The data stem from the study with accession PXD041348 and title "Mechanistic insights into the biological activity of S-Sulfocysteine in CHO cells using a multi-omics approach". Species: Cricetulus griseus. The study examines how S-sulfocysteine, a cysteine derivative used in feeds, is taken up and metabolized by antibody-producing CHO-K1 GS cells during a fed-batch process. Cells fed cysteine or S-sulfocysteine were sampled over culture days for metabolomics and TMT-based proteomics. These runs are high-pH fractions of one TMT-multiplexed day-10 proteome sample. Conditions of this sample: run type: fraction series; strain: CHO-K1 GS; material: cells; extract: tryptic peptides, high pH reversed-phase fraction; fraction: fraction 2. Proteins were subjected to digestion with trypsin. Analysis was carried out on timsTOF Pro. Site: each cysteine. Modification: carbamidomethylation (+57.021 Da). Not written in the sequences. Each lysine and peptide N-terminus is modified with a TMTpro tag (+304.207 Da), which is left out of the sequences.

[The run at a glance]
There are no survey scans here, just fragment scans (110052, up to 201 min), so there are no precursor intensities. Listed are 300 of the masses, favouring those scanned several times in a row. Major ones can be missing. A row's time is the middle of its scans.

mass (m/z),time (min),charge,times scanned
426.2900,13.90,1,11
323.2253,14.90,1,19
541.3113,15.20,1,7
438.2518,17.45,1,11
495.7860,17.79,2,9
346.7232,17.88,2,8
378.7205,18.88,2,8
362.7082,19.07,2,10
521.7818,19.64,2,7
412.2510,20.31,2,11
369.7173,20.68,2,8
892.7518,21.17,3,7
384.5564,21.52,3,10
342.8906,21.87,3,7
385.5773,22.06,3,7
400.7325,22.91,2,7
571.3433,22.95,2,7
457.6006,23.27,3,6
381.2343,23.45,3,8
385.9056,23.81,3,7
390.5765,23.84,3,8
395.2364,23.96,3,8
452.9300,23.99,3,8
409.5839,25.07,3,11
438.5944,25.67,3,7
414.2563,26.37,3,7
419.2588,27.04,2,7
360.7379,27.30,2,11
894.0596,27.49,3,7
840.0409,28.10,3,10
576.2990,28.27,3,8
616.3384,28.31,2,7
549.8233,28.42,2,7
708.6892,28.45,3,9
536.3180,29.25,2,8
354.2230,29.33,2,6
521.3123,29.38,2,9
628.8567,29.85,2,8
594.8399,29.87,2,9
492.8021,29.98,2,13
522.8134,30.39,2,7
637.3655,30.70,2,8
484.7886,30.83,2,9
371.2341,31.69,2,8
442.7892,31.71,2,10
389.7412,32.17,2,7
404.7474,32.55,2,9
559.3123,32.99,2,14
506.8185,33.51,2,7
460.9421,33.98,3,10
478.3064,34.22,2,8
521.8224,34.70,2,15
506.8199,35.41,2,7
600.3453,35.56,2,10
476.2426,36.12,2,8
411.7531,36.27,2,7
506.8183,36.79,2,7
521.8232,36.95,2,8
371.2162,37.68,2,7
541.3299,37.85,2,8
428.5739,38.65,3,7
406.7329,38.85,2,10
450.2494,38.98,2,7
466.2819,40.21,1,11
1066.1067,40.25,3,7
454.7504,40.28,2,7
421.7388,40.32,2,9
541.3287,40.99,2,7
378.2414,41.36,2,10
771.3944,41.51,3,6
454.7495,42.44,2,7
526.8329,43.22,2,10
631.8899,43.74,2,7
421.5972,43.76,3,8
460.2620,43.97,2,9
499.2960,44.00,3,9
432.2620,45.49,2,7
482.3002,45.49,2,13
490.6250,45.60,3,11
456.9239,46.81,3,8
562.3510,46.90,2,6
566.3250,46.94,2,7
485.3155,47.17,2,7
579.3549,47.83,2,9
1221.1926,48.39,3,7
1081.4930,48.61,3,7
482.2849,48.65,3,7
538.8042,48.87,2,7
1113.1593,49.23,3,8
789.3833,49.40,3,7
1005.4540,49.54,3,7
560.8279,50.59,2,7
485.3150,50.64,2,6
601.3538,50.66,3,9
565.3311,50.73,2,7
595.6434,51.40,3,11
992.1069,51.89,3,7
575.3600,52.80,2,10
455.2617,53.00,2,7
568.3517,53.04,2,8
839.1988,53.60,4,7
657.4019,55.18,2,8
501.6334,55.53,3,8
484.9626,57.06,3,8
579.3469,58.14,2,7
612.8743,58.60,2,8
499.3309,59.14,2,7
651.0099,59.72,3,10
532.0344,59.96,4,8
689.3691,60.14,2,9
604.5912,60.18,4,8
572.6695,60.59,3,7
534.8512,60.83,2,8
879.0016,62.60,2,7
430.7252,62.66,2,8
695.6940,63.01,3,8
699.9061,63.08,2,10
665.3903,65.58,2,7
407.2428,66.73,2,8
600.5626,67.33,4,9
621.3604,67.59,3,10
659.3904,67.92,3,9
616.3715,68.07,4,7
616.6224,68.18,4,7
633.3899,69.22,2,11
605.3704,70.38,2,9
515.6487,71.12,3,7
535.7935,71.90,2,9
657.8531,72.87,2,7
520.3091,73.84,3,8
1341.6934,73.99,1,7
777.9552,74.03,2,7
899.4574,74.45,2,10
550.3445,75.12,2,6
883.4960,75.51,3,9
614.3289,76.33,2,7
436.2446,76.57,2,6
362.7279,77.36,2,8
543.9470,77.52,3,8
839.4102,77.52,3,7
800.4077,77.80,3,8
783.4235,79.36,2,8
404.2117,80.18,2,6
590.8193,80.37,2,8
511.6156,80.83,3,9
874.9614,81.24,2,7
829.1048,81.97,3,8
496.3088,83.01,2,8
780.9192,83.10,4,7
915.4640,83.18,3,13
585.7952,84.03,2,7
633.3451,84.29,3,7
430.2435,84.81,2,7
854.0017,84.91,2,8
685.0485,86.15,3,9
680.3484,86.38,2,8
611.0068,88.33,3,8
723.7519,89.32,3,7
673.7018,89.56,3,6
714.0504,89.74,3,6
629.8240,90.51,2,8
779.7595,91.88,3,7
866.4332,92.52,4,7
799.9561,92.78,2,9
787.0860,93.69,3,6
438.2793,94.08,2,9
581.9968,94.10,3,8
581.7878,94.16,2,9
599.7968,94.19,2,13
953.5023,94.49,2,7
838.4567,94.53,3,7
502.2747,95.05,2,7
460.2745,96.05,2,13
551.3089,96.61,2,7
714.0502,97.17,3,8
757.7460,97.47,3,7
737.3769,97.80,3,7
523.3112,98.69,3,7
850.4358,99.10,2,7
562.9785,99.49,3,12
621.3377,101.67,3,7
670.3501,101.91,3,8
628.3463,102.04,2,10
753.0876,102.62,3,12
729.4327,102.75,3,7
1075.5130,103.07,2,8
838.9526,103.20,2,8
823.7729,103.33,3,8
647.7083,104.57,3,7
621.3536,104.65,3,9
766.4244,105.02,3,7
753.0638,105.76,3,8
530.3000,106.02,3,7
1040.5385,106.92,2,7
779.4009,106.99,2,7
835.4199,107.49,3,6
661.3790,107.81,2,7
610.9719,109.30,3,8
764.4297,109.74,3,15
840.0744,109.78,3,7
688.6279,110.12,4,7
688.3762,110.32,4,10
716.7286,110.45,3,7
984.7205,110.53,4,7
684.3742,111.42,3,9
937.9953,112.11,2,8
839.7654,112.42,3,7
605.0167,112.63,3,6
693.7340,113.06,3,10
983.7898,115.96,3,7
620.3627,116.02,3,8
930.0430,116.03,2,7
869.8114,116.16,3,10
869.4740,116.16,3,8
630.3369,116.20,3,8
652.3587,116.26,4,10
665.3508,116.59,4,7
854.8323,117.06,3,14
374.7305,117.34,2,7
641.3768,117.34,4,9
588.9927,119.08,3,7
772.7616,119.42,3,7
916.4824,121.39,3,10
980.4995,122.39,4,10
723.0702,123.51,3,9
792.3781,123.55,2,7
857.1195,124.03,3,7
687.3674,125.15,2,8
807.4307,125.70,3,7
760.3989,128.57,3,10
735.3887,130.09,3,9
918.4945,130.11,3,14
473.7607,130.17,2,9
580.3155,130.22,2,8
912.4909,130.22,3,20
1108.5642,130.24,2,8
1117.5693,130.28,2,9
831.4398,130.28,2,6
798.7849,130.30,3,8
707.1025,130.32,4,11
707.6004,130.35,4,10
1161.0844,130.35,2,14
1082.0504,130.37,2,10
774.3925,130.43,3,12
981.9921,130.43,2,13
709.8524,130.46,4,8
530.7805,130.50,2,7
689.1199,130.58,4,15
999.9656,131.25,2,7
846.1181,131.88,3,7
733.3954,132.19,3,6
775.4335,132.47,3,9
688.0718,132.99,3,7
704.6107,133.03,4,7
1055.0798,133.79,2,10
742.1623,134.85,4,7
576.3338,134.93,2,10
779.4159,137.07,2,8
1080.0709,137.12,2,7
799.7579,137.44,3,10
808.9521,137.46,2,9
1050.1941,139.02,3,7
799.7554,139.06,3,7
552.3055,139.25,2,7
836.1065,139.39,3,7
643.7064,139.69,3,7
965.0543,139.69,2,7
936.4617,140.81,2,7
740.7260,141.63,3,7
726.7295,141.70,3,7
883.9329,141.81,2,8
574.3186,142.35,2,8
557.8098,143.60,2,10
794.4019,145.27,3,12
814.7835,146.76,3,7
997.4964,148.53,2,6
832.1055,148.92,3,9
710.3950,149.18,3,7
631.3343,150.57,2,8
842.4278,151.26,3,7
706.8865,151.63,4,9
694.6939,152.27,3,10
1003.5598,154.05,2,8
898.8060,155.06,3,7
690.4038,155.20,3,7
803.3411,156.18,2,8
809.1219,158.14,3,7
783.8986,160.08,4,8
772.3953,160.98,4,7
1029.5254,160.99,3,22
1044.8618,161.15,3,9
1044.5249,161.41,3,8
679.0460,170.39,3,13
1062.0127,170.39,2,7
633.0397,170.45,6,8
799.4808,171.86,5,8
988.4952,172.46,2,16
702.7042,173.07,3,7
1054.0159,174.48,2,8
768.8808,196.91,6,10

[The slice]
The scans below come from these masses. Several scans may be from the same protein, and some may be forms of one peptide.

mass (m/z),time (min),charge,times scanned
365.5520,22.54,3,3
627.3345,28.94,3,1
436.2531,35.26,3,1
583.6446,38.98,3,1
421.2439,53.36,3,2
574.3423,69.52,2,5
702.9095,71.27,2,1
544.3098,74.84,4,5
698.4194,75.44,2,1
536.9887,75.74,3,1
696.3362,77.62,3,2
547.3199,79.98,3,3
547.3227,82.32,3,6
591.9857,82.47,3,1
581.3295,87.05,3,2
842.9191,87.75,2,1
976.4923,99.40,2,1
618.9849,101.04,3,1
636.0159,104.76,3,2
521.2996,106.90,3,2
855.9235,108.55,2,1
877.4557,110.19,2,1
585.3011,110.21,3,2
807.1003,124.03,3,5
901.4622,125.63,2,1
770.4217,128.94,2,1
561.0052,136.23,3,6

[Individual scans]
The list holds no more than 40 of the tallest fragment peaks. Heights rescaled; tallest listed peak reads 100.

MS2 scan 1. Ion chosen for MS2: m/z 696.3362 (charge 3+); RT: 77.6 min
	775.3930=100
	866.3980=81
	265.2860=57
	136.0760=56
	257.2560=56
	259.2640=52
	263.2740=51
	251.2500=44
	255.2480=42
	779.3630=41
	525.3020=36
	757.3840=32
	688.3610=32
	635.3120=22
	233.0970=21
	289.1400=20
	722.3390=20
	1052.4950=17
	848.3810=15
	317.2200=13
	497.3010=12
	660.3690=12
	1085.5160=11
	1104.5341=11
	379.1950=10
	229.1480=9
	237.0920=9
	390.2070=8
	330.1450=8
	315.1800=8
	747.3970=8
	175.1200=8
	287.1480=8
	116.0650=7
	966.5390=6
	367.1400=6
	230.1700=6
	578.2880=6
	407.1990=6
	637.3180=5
Peaks accounted for:
| m/z | ion |
|---|---|
| 175.1200 | y1 |
| 390.2070 | y4 |
| 578.2880 | y6 |
| 635.3120 | y7 |
| 722.3390 | y8 |
| 779.3630 | y9 |
| 866.3980 | y10 |
| 1052.4950 | y12 |
| 525.3020 | b2 |
| 688.3610 | b3 |
| 775.3930 | b4 |
| 848.3810 | y10-H2O |
| 757.3840 | b4-H2O |
| 1104.5341 | b7-H2O |
| 497.3010 | a2 |
| 660.3690 | a3 |
| 747.3970 | a4 |
| 136.0760 | imm(Y) |
Assignment: GYYSPYSVSGSGSTAGSR, very high, 99%
From: a variant or close relative of Plectin (PLEC, Q9JI55)

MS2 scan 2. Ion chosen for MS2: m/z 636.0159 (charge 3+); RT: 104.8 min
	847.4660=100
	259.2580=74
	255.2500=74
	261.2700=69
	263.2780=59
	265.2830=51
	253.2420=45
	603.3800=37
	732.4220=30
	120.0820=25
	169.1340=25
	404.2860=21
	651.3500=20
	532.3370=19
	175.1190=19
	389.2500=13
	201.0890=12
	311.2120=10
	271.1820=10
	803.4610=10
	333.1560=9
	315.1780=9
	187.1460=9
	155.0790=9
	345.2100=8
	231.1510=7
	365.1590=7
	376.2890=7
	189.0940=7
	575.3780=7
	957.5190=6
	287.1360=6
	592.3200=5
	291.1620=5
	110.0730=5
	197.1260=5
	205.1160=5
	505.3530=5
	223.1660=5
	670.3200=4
Peaks accounted for:
| m/z | ion |
|---|---|
| 175.1190 | y1 |
| 389.2500 | y3 |
| 651.3500 | y5 |
| 847.4660 | y7 |
| 404.2860 | b1 |
| 532.3370 | b2 |
| 603.3800 | b3 |
| 732.4220 | b4 |
| 803.4610 | b5 |
| 957.5190 | y8-H2O |
| 376.2890 | a1 |
| 575.3780 | a3 |
| 120.0820 | imm(F) |
Assignment: VQAEAQQPVFDTLR, very high, 99%
From: a variant or close relative of Plectin (PLEC, Q9JI55)

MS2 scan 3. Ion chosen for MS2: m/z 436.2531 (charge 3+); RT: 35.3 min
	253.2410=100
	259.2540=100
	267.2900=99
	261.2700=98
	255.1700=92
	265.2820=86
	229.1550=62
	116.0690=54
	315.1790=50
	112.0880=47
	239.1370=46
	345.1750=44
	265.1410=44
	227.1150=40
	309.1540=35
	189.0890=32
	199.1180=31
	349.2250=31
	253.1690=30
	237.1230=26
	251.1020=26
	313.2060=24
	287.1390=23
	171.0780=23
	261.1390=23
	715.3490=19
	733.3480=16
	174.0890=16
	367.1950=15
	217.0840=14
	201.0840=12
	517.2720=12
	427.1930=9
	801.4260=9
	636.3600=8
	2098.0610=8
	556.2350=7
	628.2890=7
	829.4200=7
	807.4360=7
Peaks accounted for:
| m/z | ion |
|---|---|
| 517.2720 | y5 |
| 733.3480 | y7 |
| 715.3490 | y7-H2O |
| 112.0880 | imm(R-NH3) |
Assignment: LRSEAEAAR, high, 90%
From: a variant or close relative of Plectin (PLEC, Q9JI55)

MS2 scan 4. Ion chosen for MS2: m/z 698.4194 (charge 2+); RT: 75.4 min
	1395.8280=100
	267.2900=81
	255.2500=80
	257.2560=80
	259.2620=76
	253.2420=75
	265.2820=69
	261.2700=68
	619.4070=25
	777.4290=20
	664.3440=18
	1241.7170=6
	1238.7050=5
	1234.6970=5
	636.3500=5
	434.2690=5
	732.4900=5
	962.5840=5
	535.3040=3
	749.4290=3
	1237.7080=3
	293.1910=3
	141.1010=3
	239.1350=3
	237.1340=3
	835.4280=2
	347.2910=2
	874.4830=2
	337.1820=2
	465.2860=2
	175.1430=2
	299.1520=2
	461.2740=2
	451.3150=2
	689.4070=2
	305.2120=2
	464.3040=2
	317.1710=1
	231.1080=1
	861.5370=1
Peaks accounted for:
| m/z | ion |
|---|---|
| 451.3150 | y1 |
| 619.4070 | y3 |
| 732.4900 | y4 |
| 861.5370 | y5 |
| 962.5840 | y6 |
| 535.3040 | b2 |
| 664.3440 | b3 |
| 777.4290 | b4 |
| 874.4830 | b5 |
| 636.3500 | a3 |
| 749.4290 | a4 |
| 689.4070 | p-H2O++ |
| 1395.8280 | p |
| 305.2120 | whole tag |
Assignment: ETELPAK, low, 45%; else ETEIPAK, low, 45%
The I/L forms fit the peaks equally well.
From: Plectin (PLEC, Q9JI55)

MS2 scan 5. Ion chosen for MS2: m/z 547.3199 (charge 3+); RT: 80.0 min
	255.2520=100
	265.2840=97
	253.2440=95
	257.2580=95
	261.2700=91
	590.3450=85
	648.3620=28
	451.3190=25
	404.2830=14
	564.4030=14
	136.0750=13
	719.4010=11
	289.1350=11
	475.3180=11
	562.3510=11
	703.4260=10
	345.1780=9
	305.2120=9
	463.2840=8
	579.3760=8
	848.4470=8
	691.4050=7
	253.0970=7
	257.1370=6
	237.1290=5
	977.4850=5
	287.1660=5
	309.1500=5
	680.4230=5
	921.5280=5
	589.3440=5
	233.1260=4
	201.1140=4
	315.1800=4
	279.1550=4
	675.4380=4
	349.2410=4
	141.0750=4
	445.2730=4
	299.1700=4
Peaks accounted for:
| m/z | ion |
|---|---|
| 451.3190 | y1 |
| 564.4030 | y2 |
| 589.3440 | y8++ |
| 463.2840 | b2 |
| 648.3620 | b4 |
| 719.4010 | b5 |
| 848.4470 | b6 |
| 977.4850 | b7 |
| 445.2730 | b2-H2O |
| 691.4050 | a5 |
| 305.2120 | whole tag |
Assignment: GTQGAEEVLK, high, 90%
From: a variant or close relative of Plectin (PLEC, Q9JI55)

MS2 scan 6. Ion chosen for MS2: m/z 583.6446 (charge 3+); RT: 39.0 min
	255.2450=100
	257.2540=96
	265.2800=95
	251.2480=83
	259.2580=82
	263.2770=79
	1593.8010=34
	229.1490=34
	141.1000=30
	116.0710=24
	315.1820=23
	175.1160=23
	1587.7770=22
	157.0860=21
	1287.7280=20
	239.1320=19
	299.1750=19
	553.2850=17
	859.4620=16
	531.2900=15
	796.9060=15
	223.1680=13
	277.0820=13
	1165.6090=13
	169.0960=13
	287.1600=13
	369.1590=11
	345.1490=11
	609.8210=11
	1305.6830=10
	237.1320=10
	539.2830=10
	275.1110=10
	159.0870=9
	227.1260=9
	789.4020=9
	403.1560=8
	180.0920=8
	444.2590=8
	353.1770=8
Peaks accounted for:
| m/z | ion |
|---|---|
| 175.1160 | y1 |
| 444.2590 | y4 |
| 531.2900 | y5 |
| 859.4620 | y8 |
| 553.2850 | b7++ |
| 609.8210 | b8++ |
| 1305.6830 | b9 |
| 315.1820 | b3-NH3++ |
Assignment: ARNDESQLSPATR, high, 90%
From: Plectin (PLEC, Q9JI55)

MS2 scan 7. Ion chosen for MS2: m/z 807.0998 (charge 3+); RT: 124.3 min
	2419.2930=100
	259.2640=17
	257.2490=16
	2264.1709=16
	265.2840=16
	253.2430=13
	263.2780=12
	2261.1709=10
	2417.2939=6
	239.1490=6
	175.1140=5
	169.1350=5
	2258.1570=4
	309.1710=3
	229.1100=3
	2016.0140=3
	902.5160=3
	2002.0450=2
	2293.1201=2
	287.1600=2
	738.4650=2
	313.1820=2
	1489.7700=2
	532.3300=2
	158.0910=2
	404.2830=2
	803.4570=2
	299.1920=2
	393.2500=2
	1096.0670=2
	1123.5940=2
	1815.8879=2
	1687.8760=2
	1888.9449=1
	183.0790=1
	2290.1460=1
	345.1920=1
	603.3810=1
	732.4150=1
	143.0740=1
Against scan 2, this peptide measures about 513.25 Da heavier. Shared peaks include that scan's b1, b3, b4 and b5.
Peaks accounted for:
| m/z | ion |
|---|---|
| 1687.8760 | y14 |
| 2016.0140 | y17 |
| 404.2830 | b1 |
| 603.3810 | b3 |
| 732.4150 | b4 |
| 803.4570 | b5 |
| 158.0910 | y1-NH3 |
| 2419.2930 | p |
Assignment: VQAEAQQPVFDTLRDELR, high, 90%
From: a variant or close relative of Plectin (PLEC, Q9JI55)

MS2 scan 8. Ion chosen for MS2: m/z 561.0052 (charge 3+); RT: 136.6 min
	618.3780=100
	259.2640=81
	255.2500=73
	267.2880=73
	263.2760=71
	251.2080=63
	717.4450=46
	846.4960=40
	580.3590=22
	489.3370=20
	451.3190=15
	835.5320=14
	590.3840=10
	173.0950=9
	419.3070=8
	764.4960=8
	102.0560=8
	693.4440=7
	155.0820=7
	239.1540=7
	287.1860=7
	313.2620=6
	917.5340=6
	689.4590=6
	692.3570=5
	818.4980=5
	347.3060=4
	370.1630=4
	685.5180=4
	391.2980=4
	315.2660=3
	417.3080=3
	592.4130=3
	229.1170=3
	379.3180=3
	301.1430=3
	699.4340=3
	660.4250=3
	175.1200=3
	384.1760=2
Peaks accounted for:
| m/z | ion |
|---|---|
| 451.3190 | y1 |
| 580.3590 | y2 |
| 693.4440 | y3 |
| 764.4960 | y4 |
| 835.5320 | y5 |
| 489.3370 | b2 |
| 618.3780 | b3 |
| 717.4450 | b4 |
| 846.4960 | b5 |
| 917.5340 | b6 |
| 818.4980 | y5-NH3 |
| 699.4340 | b4-H2O |
| 590.3840 | a3 |
| 102.0560 | imm(E) |
Assignment: LAEVEAALEK, very high, 99%
From: a variant or close relative of Plectin (PLEC, Q9JI55)

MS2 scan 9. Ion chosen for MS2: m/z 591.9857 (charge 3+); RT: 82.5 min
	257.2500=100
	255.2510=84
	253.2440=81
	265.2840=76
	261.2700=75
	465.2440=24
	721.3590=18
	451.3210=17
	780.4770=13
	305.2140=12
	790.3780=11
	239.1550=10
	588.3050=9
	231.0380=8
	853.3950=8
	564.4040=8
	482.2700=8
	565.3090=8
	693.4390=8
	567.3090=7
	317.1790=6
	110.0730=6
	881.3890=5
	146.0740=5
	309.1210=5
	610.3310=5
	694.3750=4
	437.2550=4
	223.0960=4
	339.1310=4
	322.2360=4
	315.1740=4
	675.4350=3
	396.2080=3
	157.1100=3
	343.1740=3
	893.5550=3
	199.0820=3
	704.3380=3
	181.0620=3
Peaks accounted for:
| m/z | ion |
|---|---|
| 451.3210 | y1 |
| 564.4040 | y2 |
| 693.4390 | y3 |
| 780.4770 | y4 |
| 893.5550 | y5 |
| 465.2440 | b1 |
| 721.3590 | b3 |
| 881.3890 | b4 |
| 675.4350 | y3-H2O |
| 704.3380 | b3-NH3 |
| 437.2550 | a1 |
| 565.3090 | a2 |
| 853.3950 | a4 |
| 305.2140 | whole tag |
Assignment: CQQCISELK, very high, 99%
From: a variant or close relative of Plectin (PLEC, Q9JI55)

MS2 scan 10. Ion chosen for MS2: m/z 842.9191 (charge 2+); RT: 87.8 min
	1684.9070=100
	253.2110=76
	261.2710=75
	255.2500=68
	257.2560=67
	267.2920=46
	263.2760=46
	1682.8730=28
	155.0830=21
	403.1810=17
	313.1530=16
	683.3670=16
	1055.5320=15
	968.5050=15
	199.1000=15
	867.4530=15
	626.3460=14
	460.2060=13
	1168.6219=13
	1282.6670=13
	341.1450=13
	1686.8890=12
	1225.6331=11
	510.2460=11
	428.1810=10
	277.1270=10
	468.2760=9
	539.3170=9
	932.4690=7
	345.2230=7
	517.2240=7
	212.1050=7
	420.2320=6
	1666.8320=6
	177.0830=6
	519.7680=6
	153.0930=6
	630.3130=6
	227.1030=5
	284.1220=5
Peaks accounted for:
| m/z | ion |
|---|---|
| 403.1810 | y4 |
| 460.2060 | y5 |
| 517.2240 | y6 |
| 630.3130 | y7 |
| 468.2760 | b1 |
| 539.3170 | b2 |
| 626.3460 | b3 |
| 683.3670 | b4 |
| 867.4530 | b6 |
| 968.5050 | b7 |
| 1055.5320 | b8 |
| 1168.6219 | b9 |
| 1225.6331 | b10 |
| 1282.6670 | b11 |
| 212.1050 | GGP internal |
| 284.1220 | GPE internal |
| 313.1530 | ASGP internal |
| 341.1450 | GGPE internal |
Assignment: YASGPSTSLGGPESA, very high, 99%
From: a variant or close relative of Plectin (PLEC, Q9JI55)

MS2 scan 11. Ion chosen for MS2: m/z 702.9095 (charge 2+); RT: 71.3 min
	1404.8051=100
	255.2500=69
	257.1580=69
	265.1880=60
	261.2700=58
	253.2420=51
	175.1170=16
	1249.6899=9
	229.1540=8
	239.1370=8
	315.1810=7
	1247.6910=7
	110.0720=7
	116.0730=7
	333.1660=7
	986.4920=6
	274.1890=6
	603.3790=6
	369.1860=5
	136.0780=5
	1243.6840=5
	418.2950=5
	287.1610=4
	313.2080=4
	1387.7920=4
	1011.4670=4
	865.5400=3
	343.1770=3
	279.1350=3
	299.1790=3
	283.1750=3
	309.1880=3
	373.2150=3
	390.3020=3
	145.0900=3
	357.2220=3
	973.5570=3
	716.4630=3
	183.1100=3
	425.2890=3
Peaks accounted for:
| m/z | ion |
|---|---|
| 175.1170 | y1 |
| 274.1890 | y2 |
| 603.3790 | b3 |
| 716.4630 | b4 |
| 257.1580 | y2-NH3 |
| 1404.8051 | p |
Assignment: QAVLAQTDVR, low, 40%
From: a variant or close relative of Plectin (PLEC, Q9JI55), if the peptide is right

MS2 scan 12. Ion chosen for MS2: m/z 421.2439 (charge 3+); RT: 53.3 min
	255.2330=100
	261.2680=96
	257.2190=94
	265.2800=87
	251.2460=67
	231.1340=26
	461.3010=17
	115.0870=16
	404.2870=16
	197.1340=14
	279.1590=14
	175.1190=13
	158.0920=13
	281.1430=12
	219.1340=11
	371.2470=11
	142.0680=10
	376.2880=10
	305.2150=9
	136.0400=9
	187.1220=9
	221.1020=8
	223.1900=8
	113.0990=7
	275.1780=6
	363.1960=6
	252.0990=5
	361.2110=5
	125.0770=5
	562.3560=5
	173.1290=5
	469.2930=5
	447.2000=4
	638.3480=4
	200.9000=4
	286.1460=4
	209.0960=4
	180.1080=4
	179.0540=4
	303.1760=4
Peaks accounted for:
| m/z | ion |
|---|---|
| 175.1190 | y1 |
| 303.1760 | y2 |
| 404.2870 | b1 |
| 461.3010 | b2 |
| 158.0920 | y1-NH3 |
| 286.1460 | y2-NH3 |
| 376.2880 | a1 |
| 562.3560 | a3 |
| 305.2150 | whole tag |
Assignment: VGEQLQQR, high, 90%
From: a variant or close relative of Plectin (PLEC, Q9JI55)

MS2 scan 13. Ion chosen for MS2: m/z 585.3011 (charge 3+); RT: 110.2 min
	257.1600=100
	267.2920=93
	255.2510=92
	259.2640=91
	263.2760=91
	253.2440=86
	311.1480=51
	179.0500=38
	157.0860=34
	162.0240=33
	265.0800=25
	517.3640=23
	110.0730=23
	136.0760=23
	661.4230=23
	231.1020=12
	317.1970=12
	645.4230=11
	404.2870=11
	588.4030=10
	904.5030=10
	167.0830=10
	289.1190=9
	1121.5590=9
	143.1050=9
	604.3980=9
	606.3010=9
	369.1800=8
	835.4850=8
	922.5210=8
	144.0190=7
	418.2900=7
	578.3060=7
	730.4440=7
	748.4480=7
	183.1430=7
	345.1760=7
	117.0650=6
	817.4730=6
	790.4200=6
Peaks accounted for:
| m/z | ion |
|---|---|
| 179.0500 | y1 |
| 404.2870 | b1 |
| 517.3640 | b2 |
| 604.3980 | b3 |
| 661.4230 | b4 |
| 748.4480 | b5 |
| 835.4850 | b6 |
| 922.5210 | b7 |
| 730.4440 | b5-H2O |
| 817.4730 | b6-H2O |
| 904.5030 | b7-H2O |
Assignment: VLSGSSSEAAVPSVC, high, 90%
From: a variant or close relative of Plectin (PLEC, Q9JI55)

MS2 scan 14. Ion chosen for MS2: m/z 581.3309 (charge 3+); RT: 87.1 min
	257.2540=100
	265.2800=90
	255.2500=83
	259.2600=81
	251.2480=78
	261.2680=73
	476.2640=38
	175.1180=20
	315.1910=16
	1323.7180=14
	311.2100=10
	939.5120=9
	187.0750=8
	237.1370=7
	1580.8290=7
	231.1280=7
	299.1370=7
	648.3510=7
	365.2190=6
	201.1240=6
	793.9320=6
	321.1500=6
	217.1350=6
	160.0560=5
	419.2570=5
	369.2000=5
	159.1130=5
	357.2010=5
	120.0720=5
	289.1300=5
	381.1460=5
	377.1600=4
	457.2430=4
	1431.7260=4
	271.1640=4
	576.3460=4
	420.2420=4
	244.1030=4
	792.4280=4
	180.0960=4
Peaks accounted for:
| m/z | ion |
|---|---|
| 175.1180 | y1 |
| 476.2640 | y4 |
| 420.2420 | b1 |
| 648.3510 | b3 |
| 576.3460 | b5++ |
| 1323.7180 | b7 |
Assignment: DLDKADGMIR, high, 90%
From: Plectin (PLEC, Q9JI55)

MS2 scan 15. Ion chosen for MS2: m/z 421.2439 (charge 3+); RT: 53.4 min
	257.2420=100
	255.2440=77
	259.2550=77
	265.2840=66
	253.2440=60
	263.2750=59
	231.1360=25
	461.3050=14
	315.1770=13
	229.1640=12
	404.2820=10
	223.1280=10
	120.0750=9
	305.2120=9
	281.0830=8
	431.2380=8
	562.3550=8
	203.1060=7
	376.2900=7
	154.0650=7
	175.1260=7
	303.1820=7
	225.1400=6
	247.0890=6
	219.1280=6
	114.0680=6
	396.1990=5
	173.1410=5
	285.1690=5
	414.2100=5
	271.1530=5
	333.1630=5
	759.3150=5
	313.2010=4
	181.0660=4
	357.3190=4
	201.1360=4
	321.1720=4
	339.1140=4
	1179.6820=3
The same precursor as scan 12 and at about the same time. The peaks in common include that scan's b1, b2 and y2.
Peaks accounted for:
| m/z | ion |
|---|---|
| 303.1820 | y2 |
| 431.2380 | y3 |
| 404.2820 | b1 |
| 461.3050 | b2 |
| 285.1690 | y2-H2O |
| 414.2100 | y3-NH3 |
| 376.2900 | a1 |
| 562.3550 | a3 |
| 305.2120 | whole tag |
Assignment: VGEQLQQR, high, 90%
From: a variant or close relative of Plectin (PLEC, Q9JI55)

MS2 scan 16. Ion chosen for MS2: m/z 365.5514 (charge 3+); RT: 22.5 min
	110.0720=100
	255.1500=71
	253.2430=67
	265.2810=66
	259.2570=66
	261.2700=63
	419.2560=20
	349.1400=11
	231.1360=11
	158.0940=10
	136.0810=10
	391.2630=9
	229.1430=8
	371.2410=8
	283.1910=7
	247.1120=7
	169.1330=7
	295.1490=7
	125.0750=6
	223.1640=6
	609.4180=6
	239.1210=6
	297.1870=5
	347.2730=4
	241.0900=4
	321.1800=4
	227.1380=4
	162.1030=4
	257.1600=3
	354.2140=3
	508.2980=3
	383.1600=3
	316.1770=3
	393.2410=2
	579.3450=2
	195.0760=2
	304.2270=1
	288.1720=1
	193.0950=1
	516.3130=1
Peaks accounted for:
| m/z | ion |
|---|---|
| 371.2410 | y3 |
| 508.2980 | y4 |
| 579.3450 | y5 |
| 419.2560 | b1 |
| 516.3130 | b2 |
| 158.0940 | y1-NH3 |
| 257.1600 | y2-NH3 |
| 354.2140 | y3-NH3 |
| 391.2630 | a1 |
| 110.0720 | imm(H) |
Assignment: NPAHPVR, high, 95%
From: Plectin (PLEC, Q9JI55)

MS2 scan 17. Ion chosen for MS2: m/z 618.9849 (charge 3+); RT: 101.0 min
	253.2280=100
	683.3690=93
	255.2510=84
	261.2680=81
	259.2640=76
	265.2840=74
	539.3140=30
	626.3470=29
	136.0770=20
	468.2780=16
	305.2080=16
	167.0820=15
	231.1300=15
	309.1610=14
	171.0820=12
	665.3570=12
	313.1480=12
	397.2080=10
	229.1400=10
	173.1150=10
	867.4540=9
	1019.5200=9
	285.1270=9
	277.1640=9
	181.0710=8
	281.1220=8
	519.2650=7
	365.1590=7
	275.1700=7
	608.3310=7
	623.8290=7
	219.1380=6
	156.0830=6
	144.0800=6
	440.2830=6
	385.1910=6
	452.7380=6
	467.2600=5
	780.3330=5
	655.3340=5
Against scan 10, the neutral mass is about 170.11 Da heavier. The peaks in common include that scan's b1, b2, b3, b4 and b6.
Peaks accounted for:
| m/z | ion |
|---|---|
| 468.2780 | b1 |
| 539.3140 | b2 |
| 626.3470 | b3 |
| 683.3690 | b4 |
| 867.4540 | b6 |
| 608.3310 | b3-H2O |
| 665.3570 | b4-H2O |
| 440.2830 | a1 |
| 313.1480 | ASGP internal |
| 136.0770 | imm(Y) |
Assignment: YASGPSTSLGGPESAVA, high, 90%
From: a variant or close relative of Plectin (PLEC, Q9JI55)

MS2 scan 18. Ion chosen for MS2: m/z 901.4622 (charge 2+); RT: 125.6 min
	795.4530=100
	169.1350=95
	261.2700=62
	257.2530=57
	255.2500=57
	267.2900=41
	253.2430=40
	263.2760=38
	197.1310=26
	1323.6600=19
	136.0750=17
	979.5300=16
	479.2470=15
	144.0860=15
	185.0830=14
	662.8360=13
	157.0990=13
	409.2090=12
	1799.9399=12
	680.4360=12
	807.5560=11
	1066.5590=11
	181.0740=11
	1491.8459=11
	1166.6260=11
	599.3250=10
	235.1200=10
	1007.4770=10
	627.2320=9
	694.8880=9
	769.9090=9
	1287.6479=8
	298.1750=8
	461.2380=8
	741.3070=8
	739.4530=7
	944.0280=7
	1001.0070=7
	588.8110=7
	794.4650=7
Peaks accounted for:
| m/z | ion |
|---|---|
| 479.2470 | y4 |
| 1007.4770 | y9 |
| 680.4360 | b3 |
| 795.4530 | b4 |
| 979.5300 | b6 |
| 1066.5590 | b7 |
| 1323.6600 | b9 |
| 461.2380 | y4-H2O |
| 298.1750 | PVT internal |
| 136.0750 | imm(Y) |
Assignment: VYLDPSSQEPVTY, low, 60%
From: a variant or close relative of Plectin (PLEC, Q9JI55), if the peptide is right

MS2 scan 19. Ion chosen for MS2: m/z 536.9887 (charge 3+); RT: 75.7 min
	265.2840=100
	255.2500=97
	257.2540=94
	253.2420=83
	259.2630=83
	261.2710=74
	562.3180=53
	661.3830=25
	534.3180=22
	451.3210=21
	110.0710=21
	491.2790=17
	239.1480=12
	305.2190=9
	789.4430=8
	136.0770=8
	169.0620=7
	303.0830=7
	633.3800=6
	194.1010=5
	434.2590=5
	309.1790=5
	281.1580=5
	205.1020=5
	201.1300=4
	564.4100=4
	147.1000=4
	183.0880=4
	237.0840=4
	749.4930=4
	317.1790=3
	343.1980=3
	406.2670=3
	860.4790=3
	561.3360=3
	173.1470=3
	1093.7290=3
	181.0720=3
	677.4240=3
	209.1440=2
Peaks accounted for:
| m/z | ion |
|---|---|
| 451.3210 | y1 |
| 564.4100 | y2 |
| 749.4930 | y4 |
| 434.2590 | b1 |
| 491.2790 | b2 |
| 562.3180 | b3 |
| 661.3830 | b4 |
| 789.4430 | b5 |
| 860.4790 | b6 |
| 406.2670 | a1 |
| 534.3180 | a3 |
Assignment: EGAVQAGQLK, very high, 99%
From: a variant or close relative of Plectin (PLEC, Q9JI55)

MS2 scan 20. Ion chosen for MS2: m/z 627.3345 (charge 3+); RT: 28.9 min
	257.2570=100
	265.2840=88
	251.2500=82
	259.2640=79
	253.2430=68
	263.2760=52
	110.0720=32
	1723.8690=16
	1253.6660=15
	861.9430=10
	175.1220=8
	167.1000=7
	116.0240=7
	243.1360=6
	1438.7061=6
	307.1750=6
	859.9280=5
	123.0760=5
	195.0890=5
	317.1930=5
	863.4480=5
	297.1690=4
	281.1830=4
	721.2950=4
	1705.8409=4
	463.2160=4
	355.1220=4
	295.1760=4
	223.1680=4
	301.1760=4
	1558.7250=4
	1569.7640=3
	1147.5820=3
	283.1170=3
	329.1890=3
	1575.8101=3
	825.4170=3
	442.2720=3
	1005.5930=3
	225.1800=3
Peaks accounted for:
| m/z | ion |
|---|---|
| 175.1220 | y1 |
| 463.2160 | y3 |
| 721.2950 | y5 |
| 1438.7061 | y9 |
| 442.2720 | b1 |
| 110.0720 | imm(H) |
Assignment: HGEKVEECQR, high, 90%
From: a variant or close relative of Plectin (PLEC, Q9JI55)

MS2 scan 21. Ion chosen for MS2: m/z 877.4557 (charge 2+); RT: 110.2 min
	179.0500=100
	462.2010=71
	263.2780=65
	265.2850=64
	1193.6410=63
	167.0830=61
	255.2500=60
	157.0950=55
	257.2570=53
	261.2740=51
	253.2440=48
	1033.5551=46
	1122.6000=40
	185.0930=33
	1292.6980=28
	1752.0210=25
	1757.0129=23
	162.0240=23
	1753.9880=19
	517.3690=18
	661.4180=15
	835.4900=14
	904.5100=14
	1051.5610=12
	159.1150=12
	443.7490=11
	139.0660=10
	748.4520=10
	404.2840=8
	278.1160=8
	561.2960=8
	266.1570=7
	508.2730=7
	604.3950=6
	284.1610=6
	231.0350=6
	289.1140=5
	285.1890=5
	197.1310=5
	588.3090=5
The same neutral mass as scan 13, at another charge and at about the same time. The peaks in common include scan 13's b1, b2, b3, b4, b5, b6 and y1.
Peaks accounted for:
| m/z | ion |
|---|---|
| 179.0500 | y1 |
| 278.1160 | y2 |
| 462.2010 | y4 |
| 404.2840 | b1 |
| 517.3690 | b2 |
| 604.3950 | b3 |
| 661.4180 | b4 |
| 748.4520 | b5 |
| 835.4900 | b6 |
| 1051.5610 | b8 |
| 1122.6000 | b9 |
| 1193.6410 | b10 |
| 1292.6980 | b11 |
| 904.5100 | b7-H2O |
| 1033.5551 | b8-H2O |
| 167.0830 | PS-H2O internal |
| 185.0930 | PS internal |
| 197.1310 | VP internal |
| 284.1610 | VPS internal |
Assignment: VLSGSSSEAAVPSVC, very high, 99%
From: a variant or close relative of Plectin (PLEC, Q9JI55)

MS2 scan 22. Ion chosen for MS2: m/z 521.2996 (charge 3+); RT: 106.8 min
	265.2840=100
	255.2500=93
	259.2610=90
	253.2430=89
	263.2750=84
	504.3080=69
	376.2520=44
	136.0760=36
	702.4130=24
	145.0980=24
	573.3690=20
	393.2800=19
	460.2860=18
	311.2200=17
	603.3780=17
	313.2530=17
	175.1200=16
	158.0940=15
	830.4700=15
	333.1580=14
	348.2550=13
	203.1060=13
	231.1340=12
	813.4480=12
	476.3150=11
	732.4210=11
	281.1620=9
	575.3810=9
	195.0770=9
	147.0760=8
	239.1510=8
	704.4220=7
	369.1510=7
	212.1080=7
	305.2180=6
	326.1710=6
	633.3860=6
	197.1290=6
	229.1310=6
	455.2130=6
Peaks accounted for:
| m/z | ion |
|---|---|
| 175.1200 | y1 |
| 460.2860 | y4 |
| 573.3690 | y5 |
| 702.4130 | y6 |
| 830.4700 | y7 |
| 376.2520 | b1 |
| 504.3080 | b2 |
| 603.3780 | b3 |
| 732.4210 | b4 |
| 158.0940 | y1-NH3 |
| 813.4480 | y7-NH3 |
| 348.2550 | a1 |
| 476.3150 | a2 |
| 575.3810 | a3 |
| 704.4220 | a4 |
Assignment: AQVEQELTALR, very high, 99%
From: a variant or close relative of Plectin (PLEC, Q9JI55)

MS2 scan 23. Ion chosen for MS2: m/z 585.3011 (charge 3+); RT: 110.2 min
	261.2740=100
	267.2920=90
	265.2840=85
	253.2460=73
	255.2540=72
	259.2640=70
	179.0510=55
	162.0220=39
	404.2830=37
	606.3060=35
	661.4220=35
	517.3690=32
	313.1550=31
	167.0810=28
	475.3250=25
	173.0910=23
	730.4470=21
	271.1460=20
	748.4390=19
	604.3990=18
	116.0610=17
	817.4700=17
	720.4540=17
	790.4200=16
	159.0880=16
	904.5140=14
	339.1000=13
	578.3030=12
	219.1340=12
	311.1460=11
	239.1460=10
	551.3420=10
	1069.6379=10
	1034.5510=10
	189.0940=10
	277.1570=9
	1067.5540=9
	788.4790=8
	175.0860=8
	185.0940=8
The same precursor as scan 13 and at about the same time. The peaks in common include scan 13's b1, b2, b3, b4 and y1.
Peaks accounted for:
| m/z | ion |
|---|---|
| 179.0510 | y1 |
| 404.2830 | b1 |
| 517.3690 | b2 |
| 604.3990 | b3 |
| 661.4220 | b4 |
| 730.4470 | b5-H2O |
| 817.4700 | b6-H2O |
| 904.5140 | b7-H2O |
Assignment: VLSGSSSEAAVPSVC, high, 90%
From: a variant or close relative of Plectin (PLEC, Q9JI55)

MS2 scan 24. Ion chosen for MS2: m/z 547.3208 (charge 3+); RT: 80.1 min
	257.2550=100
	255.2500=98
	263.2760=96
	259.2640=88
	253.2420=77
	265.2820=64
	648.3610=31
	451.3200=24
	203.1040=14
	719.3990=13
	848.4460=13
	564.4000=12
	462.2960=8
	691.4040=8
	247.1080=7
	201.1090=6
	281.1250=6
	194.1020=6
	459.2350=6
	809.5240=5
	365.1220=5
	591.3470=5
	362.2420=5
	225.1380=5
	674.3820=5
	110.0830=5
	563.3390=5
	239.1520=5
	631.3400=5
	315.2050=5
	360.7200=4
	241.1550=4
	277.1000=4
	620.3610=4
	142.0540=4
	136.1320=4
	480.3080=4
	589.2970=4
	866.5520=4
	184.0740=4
The same precursor as scan 5 and at about the same time. Shared peaks include scan 5's b4, b5, b6, y1 and y2.
Peaks accounted for:
| m/z | ion |
|---|---|
| 451.3200 | y1 |
| 564.4000 | y2 |
| 362.2420 | b1 |
| 591.3470 | b3 |
| 648.3610 | b4 |
| 719.3990 | b5 |
| 848.4460 | b6 |
| 631.3400 | b4-NH3 |
| 563.3390 | a3 |
| 691.4040 | a5 |
Assignment: GTQGAEEVLK, high, 90%
From: a variant or close relative of Plectin (PLEC, Q9JI55)

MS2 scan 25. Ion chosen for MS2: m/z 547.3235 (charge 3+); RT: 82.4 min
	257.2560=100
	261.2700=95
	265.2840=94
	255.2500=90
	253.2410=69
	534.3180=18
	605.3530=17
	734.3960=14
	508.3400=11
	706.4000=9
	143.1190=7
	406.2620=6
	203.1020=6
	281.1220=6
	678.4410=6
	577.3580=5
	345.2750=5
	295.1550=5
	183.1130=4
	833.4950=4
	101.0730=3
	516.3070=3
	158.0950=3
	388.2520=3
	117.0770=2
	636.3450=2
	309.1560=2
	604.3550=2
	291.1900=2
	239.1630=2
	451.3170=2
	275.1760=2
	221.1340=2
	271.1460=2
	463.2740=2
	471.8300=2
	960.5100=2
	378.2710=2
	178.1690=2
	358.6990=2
Peaks accounted for:
| m/z | ion |
|---|---|
| 451.3170 | y1 |
| 508.3400 | y2 |
| 678.4410 | y4 |
| 406.2620 | b1 |
| 534.3180 | b2 |
| 605.3530 | b3 |
| 734.3960 | b4 |
| 516.3070 | b2-H2O |
| 577.3580 | a3 |
| 706.4000 | a4 |
Assignment: TQAEVEGLGK, high, 90%
From: a variant or close relative of Plectin (PLEC, Q9JI55)

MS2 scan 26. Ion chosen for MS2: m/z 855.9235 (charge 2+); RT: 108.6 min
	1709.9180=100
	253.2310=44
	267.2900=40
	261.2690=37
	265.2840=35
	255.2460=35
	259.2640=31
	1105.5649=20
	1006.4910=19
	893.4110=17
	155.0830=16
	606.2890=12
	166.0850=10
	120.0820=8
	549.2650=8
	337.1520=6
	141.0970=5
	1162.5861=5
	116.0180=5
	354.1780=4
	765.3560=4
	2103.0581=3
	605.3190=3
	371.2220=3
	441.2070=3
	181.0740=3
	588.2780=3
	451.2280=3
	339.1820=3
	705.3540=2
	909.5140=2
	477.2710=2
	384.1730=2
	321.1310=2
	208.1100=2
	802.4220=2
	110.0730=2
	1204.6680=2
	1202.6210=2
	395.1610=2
Peaks accounted for:
| m/z | ion |
|---|---|
| 166.0850 | y1 |
| 549.2650 | y5 |
| 606.2890 | y6 |
| 705.3540 | y7 |
| 477.2710 | b2 |
| 605.3190 | b3 |
| 765.3560 | b4 |
| 893.4110 | b5 |
| 1006.4910 | b6 |
| 1105.5649 | b7 |
| 1162.5861 | b8 |
| 588.2780 | y6-H2O |
| 354.1780 | GPAQ internal |
| 120.0820 | imm(F) |
Assignment: GDQCQLVGPAQSF, very high, 99%
From: a variant or close relative of Plectin (PLEC, Q9JI55)

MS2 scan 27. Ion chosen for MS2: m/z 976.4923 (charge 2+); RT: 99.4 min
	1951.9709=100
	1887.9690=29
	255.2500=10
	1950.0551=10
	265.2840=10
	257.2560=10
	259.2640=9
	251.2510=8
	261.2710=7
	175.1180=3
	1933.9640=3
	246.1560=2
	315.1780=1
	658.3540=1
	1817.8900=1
Peaks accounted for:
| m/z | ion |
|---|---|
| 175.1180 | y1 |
| 246.1560 | y2 |
| 658.3540 | y6 |
| 1951.9709 | p |
Assignment: DDNSGQM(ox)LLPLSDAR, low, 60%
From: a variant or close relative of Plectin (PLEC, Q9JI55), if the peptide is right

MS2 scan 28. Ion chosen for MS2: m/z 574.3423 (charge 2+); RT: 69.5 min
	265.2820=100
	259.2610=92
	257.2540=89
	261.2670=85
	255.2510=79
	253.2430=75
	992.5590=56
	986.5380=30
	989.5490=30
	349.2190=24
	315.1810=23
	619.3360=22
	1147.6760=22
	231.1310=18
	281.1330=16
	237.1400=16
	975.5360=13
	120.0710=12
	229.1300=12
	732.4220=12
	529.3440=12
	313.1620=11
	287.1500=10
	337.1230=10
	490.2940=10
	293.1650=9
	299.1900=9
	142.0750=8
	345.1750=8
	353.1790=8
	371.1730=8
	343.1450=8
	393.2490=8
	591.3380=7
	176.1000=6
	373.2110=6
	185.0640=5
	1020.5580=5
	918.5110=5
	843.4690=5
Peaks accounted for:
| m/z | ion |
|---|---|
| 529.3440 | y4 |
| 490.2940 | b2 |
| 619.3360 | b3 |
| 732.4220 | b4 |
| 843.4690 | b5-NH3 |
| 591.3380 | a3 |
| 1147.6760 | p |
Assignment: ANELQLR, very low, 15%; else ANELLQR, very low, 15%
More than one peptide fits the precursor and some of the fragments.
From: Plectin (PLEC, Q9JI55), if the peptide is right

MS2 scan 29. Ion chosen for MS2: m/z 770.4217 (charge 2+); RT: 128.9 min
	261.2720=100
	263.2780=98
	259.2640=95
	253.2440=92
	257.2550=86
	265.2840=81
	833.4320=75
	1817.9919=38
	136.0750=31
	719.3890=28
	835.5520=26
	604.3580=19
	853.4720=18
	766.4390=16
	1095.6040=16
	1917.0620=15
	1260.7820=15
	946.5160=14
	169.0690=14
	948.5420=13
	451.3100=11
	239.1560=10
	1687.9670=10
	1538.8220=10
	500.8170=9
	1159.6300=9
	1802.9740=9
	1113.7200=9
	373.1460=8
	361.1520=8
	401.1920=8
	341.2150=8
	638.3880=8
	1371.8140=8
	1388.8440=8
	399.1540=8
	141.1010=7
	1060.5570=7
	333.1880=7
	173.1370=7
Peaks accounted for:
| m/z | ion |
|---|---|
| 638.3880 | b3 |
| 766.4390 | b4 |
| 853.4720 | b5 |
| 1095.6040 | b7 |
| 948.5420 | b6-H2O |
| 136.0750 | imm(Y) |
Assignment: GIYQSLEGAVQA, low, 50%
From: Plectin (PLEC, Q9JI55), if the peptide is right

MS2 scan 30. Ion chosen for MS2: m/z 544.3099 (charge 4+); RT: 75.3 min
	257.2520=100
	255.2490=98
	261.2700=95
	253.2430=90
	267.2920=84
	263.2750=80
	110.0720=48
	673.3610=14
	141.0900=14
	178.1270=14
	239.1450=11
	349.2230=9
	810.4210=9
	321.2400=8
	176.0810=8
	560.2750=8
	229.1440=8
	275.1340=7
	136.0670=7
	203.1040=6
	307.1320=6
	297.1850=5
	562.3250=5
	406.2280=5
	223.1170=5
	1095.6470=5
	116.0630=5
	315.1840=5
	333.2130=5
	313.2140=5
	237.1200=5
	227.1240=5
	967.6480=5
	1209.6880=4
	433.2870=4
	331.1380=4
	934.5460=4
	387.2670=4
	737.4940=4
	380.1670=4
Peaks accounted for:
| m/z | ion |
|---|---|
| 560.2750 | y4 |
| 673.3610 | y5 |
| 810.4210 | y6 |
| 433.2870 | b2++ |
| 562.3250 | b4++ |
| 110.0720 | imm(H) |
Assignment: KQEELQHLEQQR, high, 90%
From: a variant or close relative of Plectin (PLEC, Q9JI55)

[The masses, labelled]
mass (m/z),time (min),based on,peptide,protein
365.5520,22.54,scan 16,NPAHPVR,PLEC
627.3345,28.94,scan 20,HGEKVEECQR,a variant or close relative of PLEC
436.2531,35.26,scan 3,LRSEAEAAR,a variant or close relative of PLEC
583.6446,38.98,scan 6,ARNDESQLSPATR,PLEC
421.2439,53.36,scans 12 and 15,VGEQLQQR,a variant or close relative of PLEC
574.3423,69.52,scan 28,ANELQLR (only a guess),"PLEC, if the peptide is right"
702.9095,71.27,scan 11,QAVLAQTDVR (only a guess),"a variant or close relative of PLEC, if the peptide is right"
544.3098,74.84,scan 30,KQEELQHLEQQR,a variant or close relative of PLEC
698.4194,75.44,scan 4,ETELPAK (I or L uncertain),PLEC
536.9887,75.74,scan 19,EGAVQAGQLK,a variant or close relative of PLEC
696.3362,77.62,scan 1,GYYSPYSVSGSGSTAGSR,a variant or close relative of PLEC
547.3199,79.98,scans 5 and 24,GTQGAEEVLK,a variant or close relative of PLEC
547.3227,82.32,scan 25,TQAEVEGLGK,a variant or close relative of PLEC
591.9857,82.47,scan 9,CQQCISELK,a variant or close relative of PLEC
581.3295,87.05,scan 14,DLDKADGMIR,PLEC
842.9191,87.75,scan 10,YASGPSTSLGGPESA,a variant or close relative of PLEC
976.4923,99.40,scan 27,DDNSGQM(ox)LLPLSDAR (uncertain),"a variant or close relative of PLEC, if the peptide is right"
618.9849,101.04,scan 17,YASGPSTSLGGPESAVA,a variant or close relative of PLEC
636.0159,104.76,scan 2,VQAEAQQPVFDTLR,a variant or close relative of PLEC
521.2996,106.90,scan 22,AQVEQELTALR,a variant or close relative of PLEC
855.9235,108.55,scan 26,GDQCQLVGPAQSF,a variant or close relative of PLEC
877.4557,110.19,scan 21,VLSGSSSEAAVPSVC,a variant or close relative of PLEC
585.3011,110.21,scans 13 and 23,VLSGSSSEAAVPSVC,a variant or close relative of PLEC
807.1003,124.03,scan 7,VQAEAQQPVFDTLRDELR,a variant or close relative of PLEC
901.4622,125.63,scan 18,VYLDPSSQEPVTY (uncertain),"a variant or close relative of PLEC, if the peptide is right"
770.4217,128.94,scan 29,GIYQSLEGAVQA (uncertain),"PLEC, if the peptide is right"
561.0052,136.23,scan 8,LAEVEAALEK,a variant or close relative of PLEC

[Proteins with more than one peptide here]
- Scans 1, 2, 3, 4, 5, 6, 7, 8, 9, 10, 12, 13, 14, 15, 16, 17, 19, 20, 21, 22, 23, 24, 25, 26 and 30: 21 peptides of Plectin (PLEC, Q9JI55) or of its close relatives. Scans 11, 18, 27, 28 and 29 may belong here too.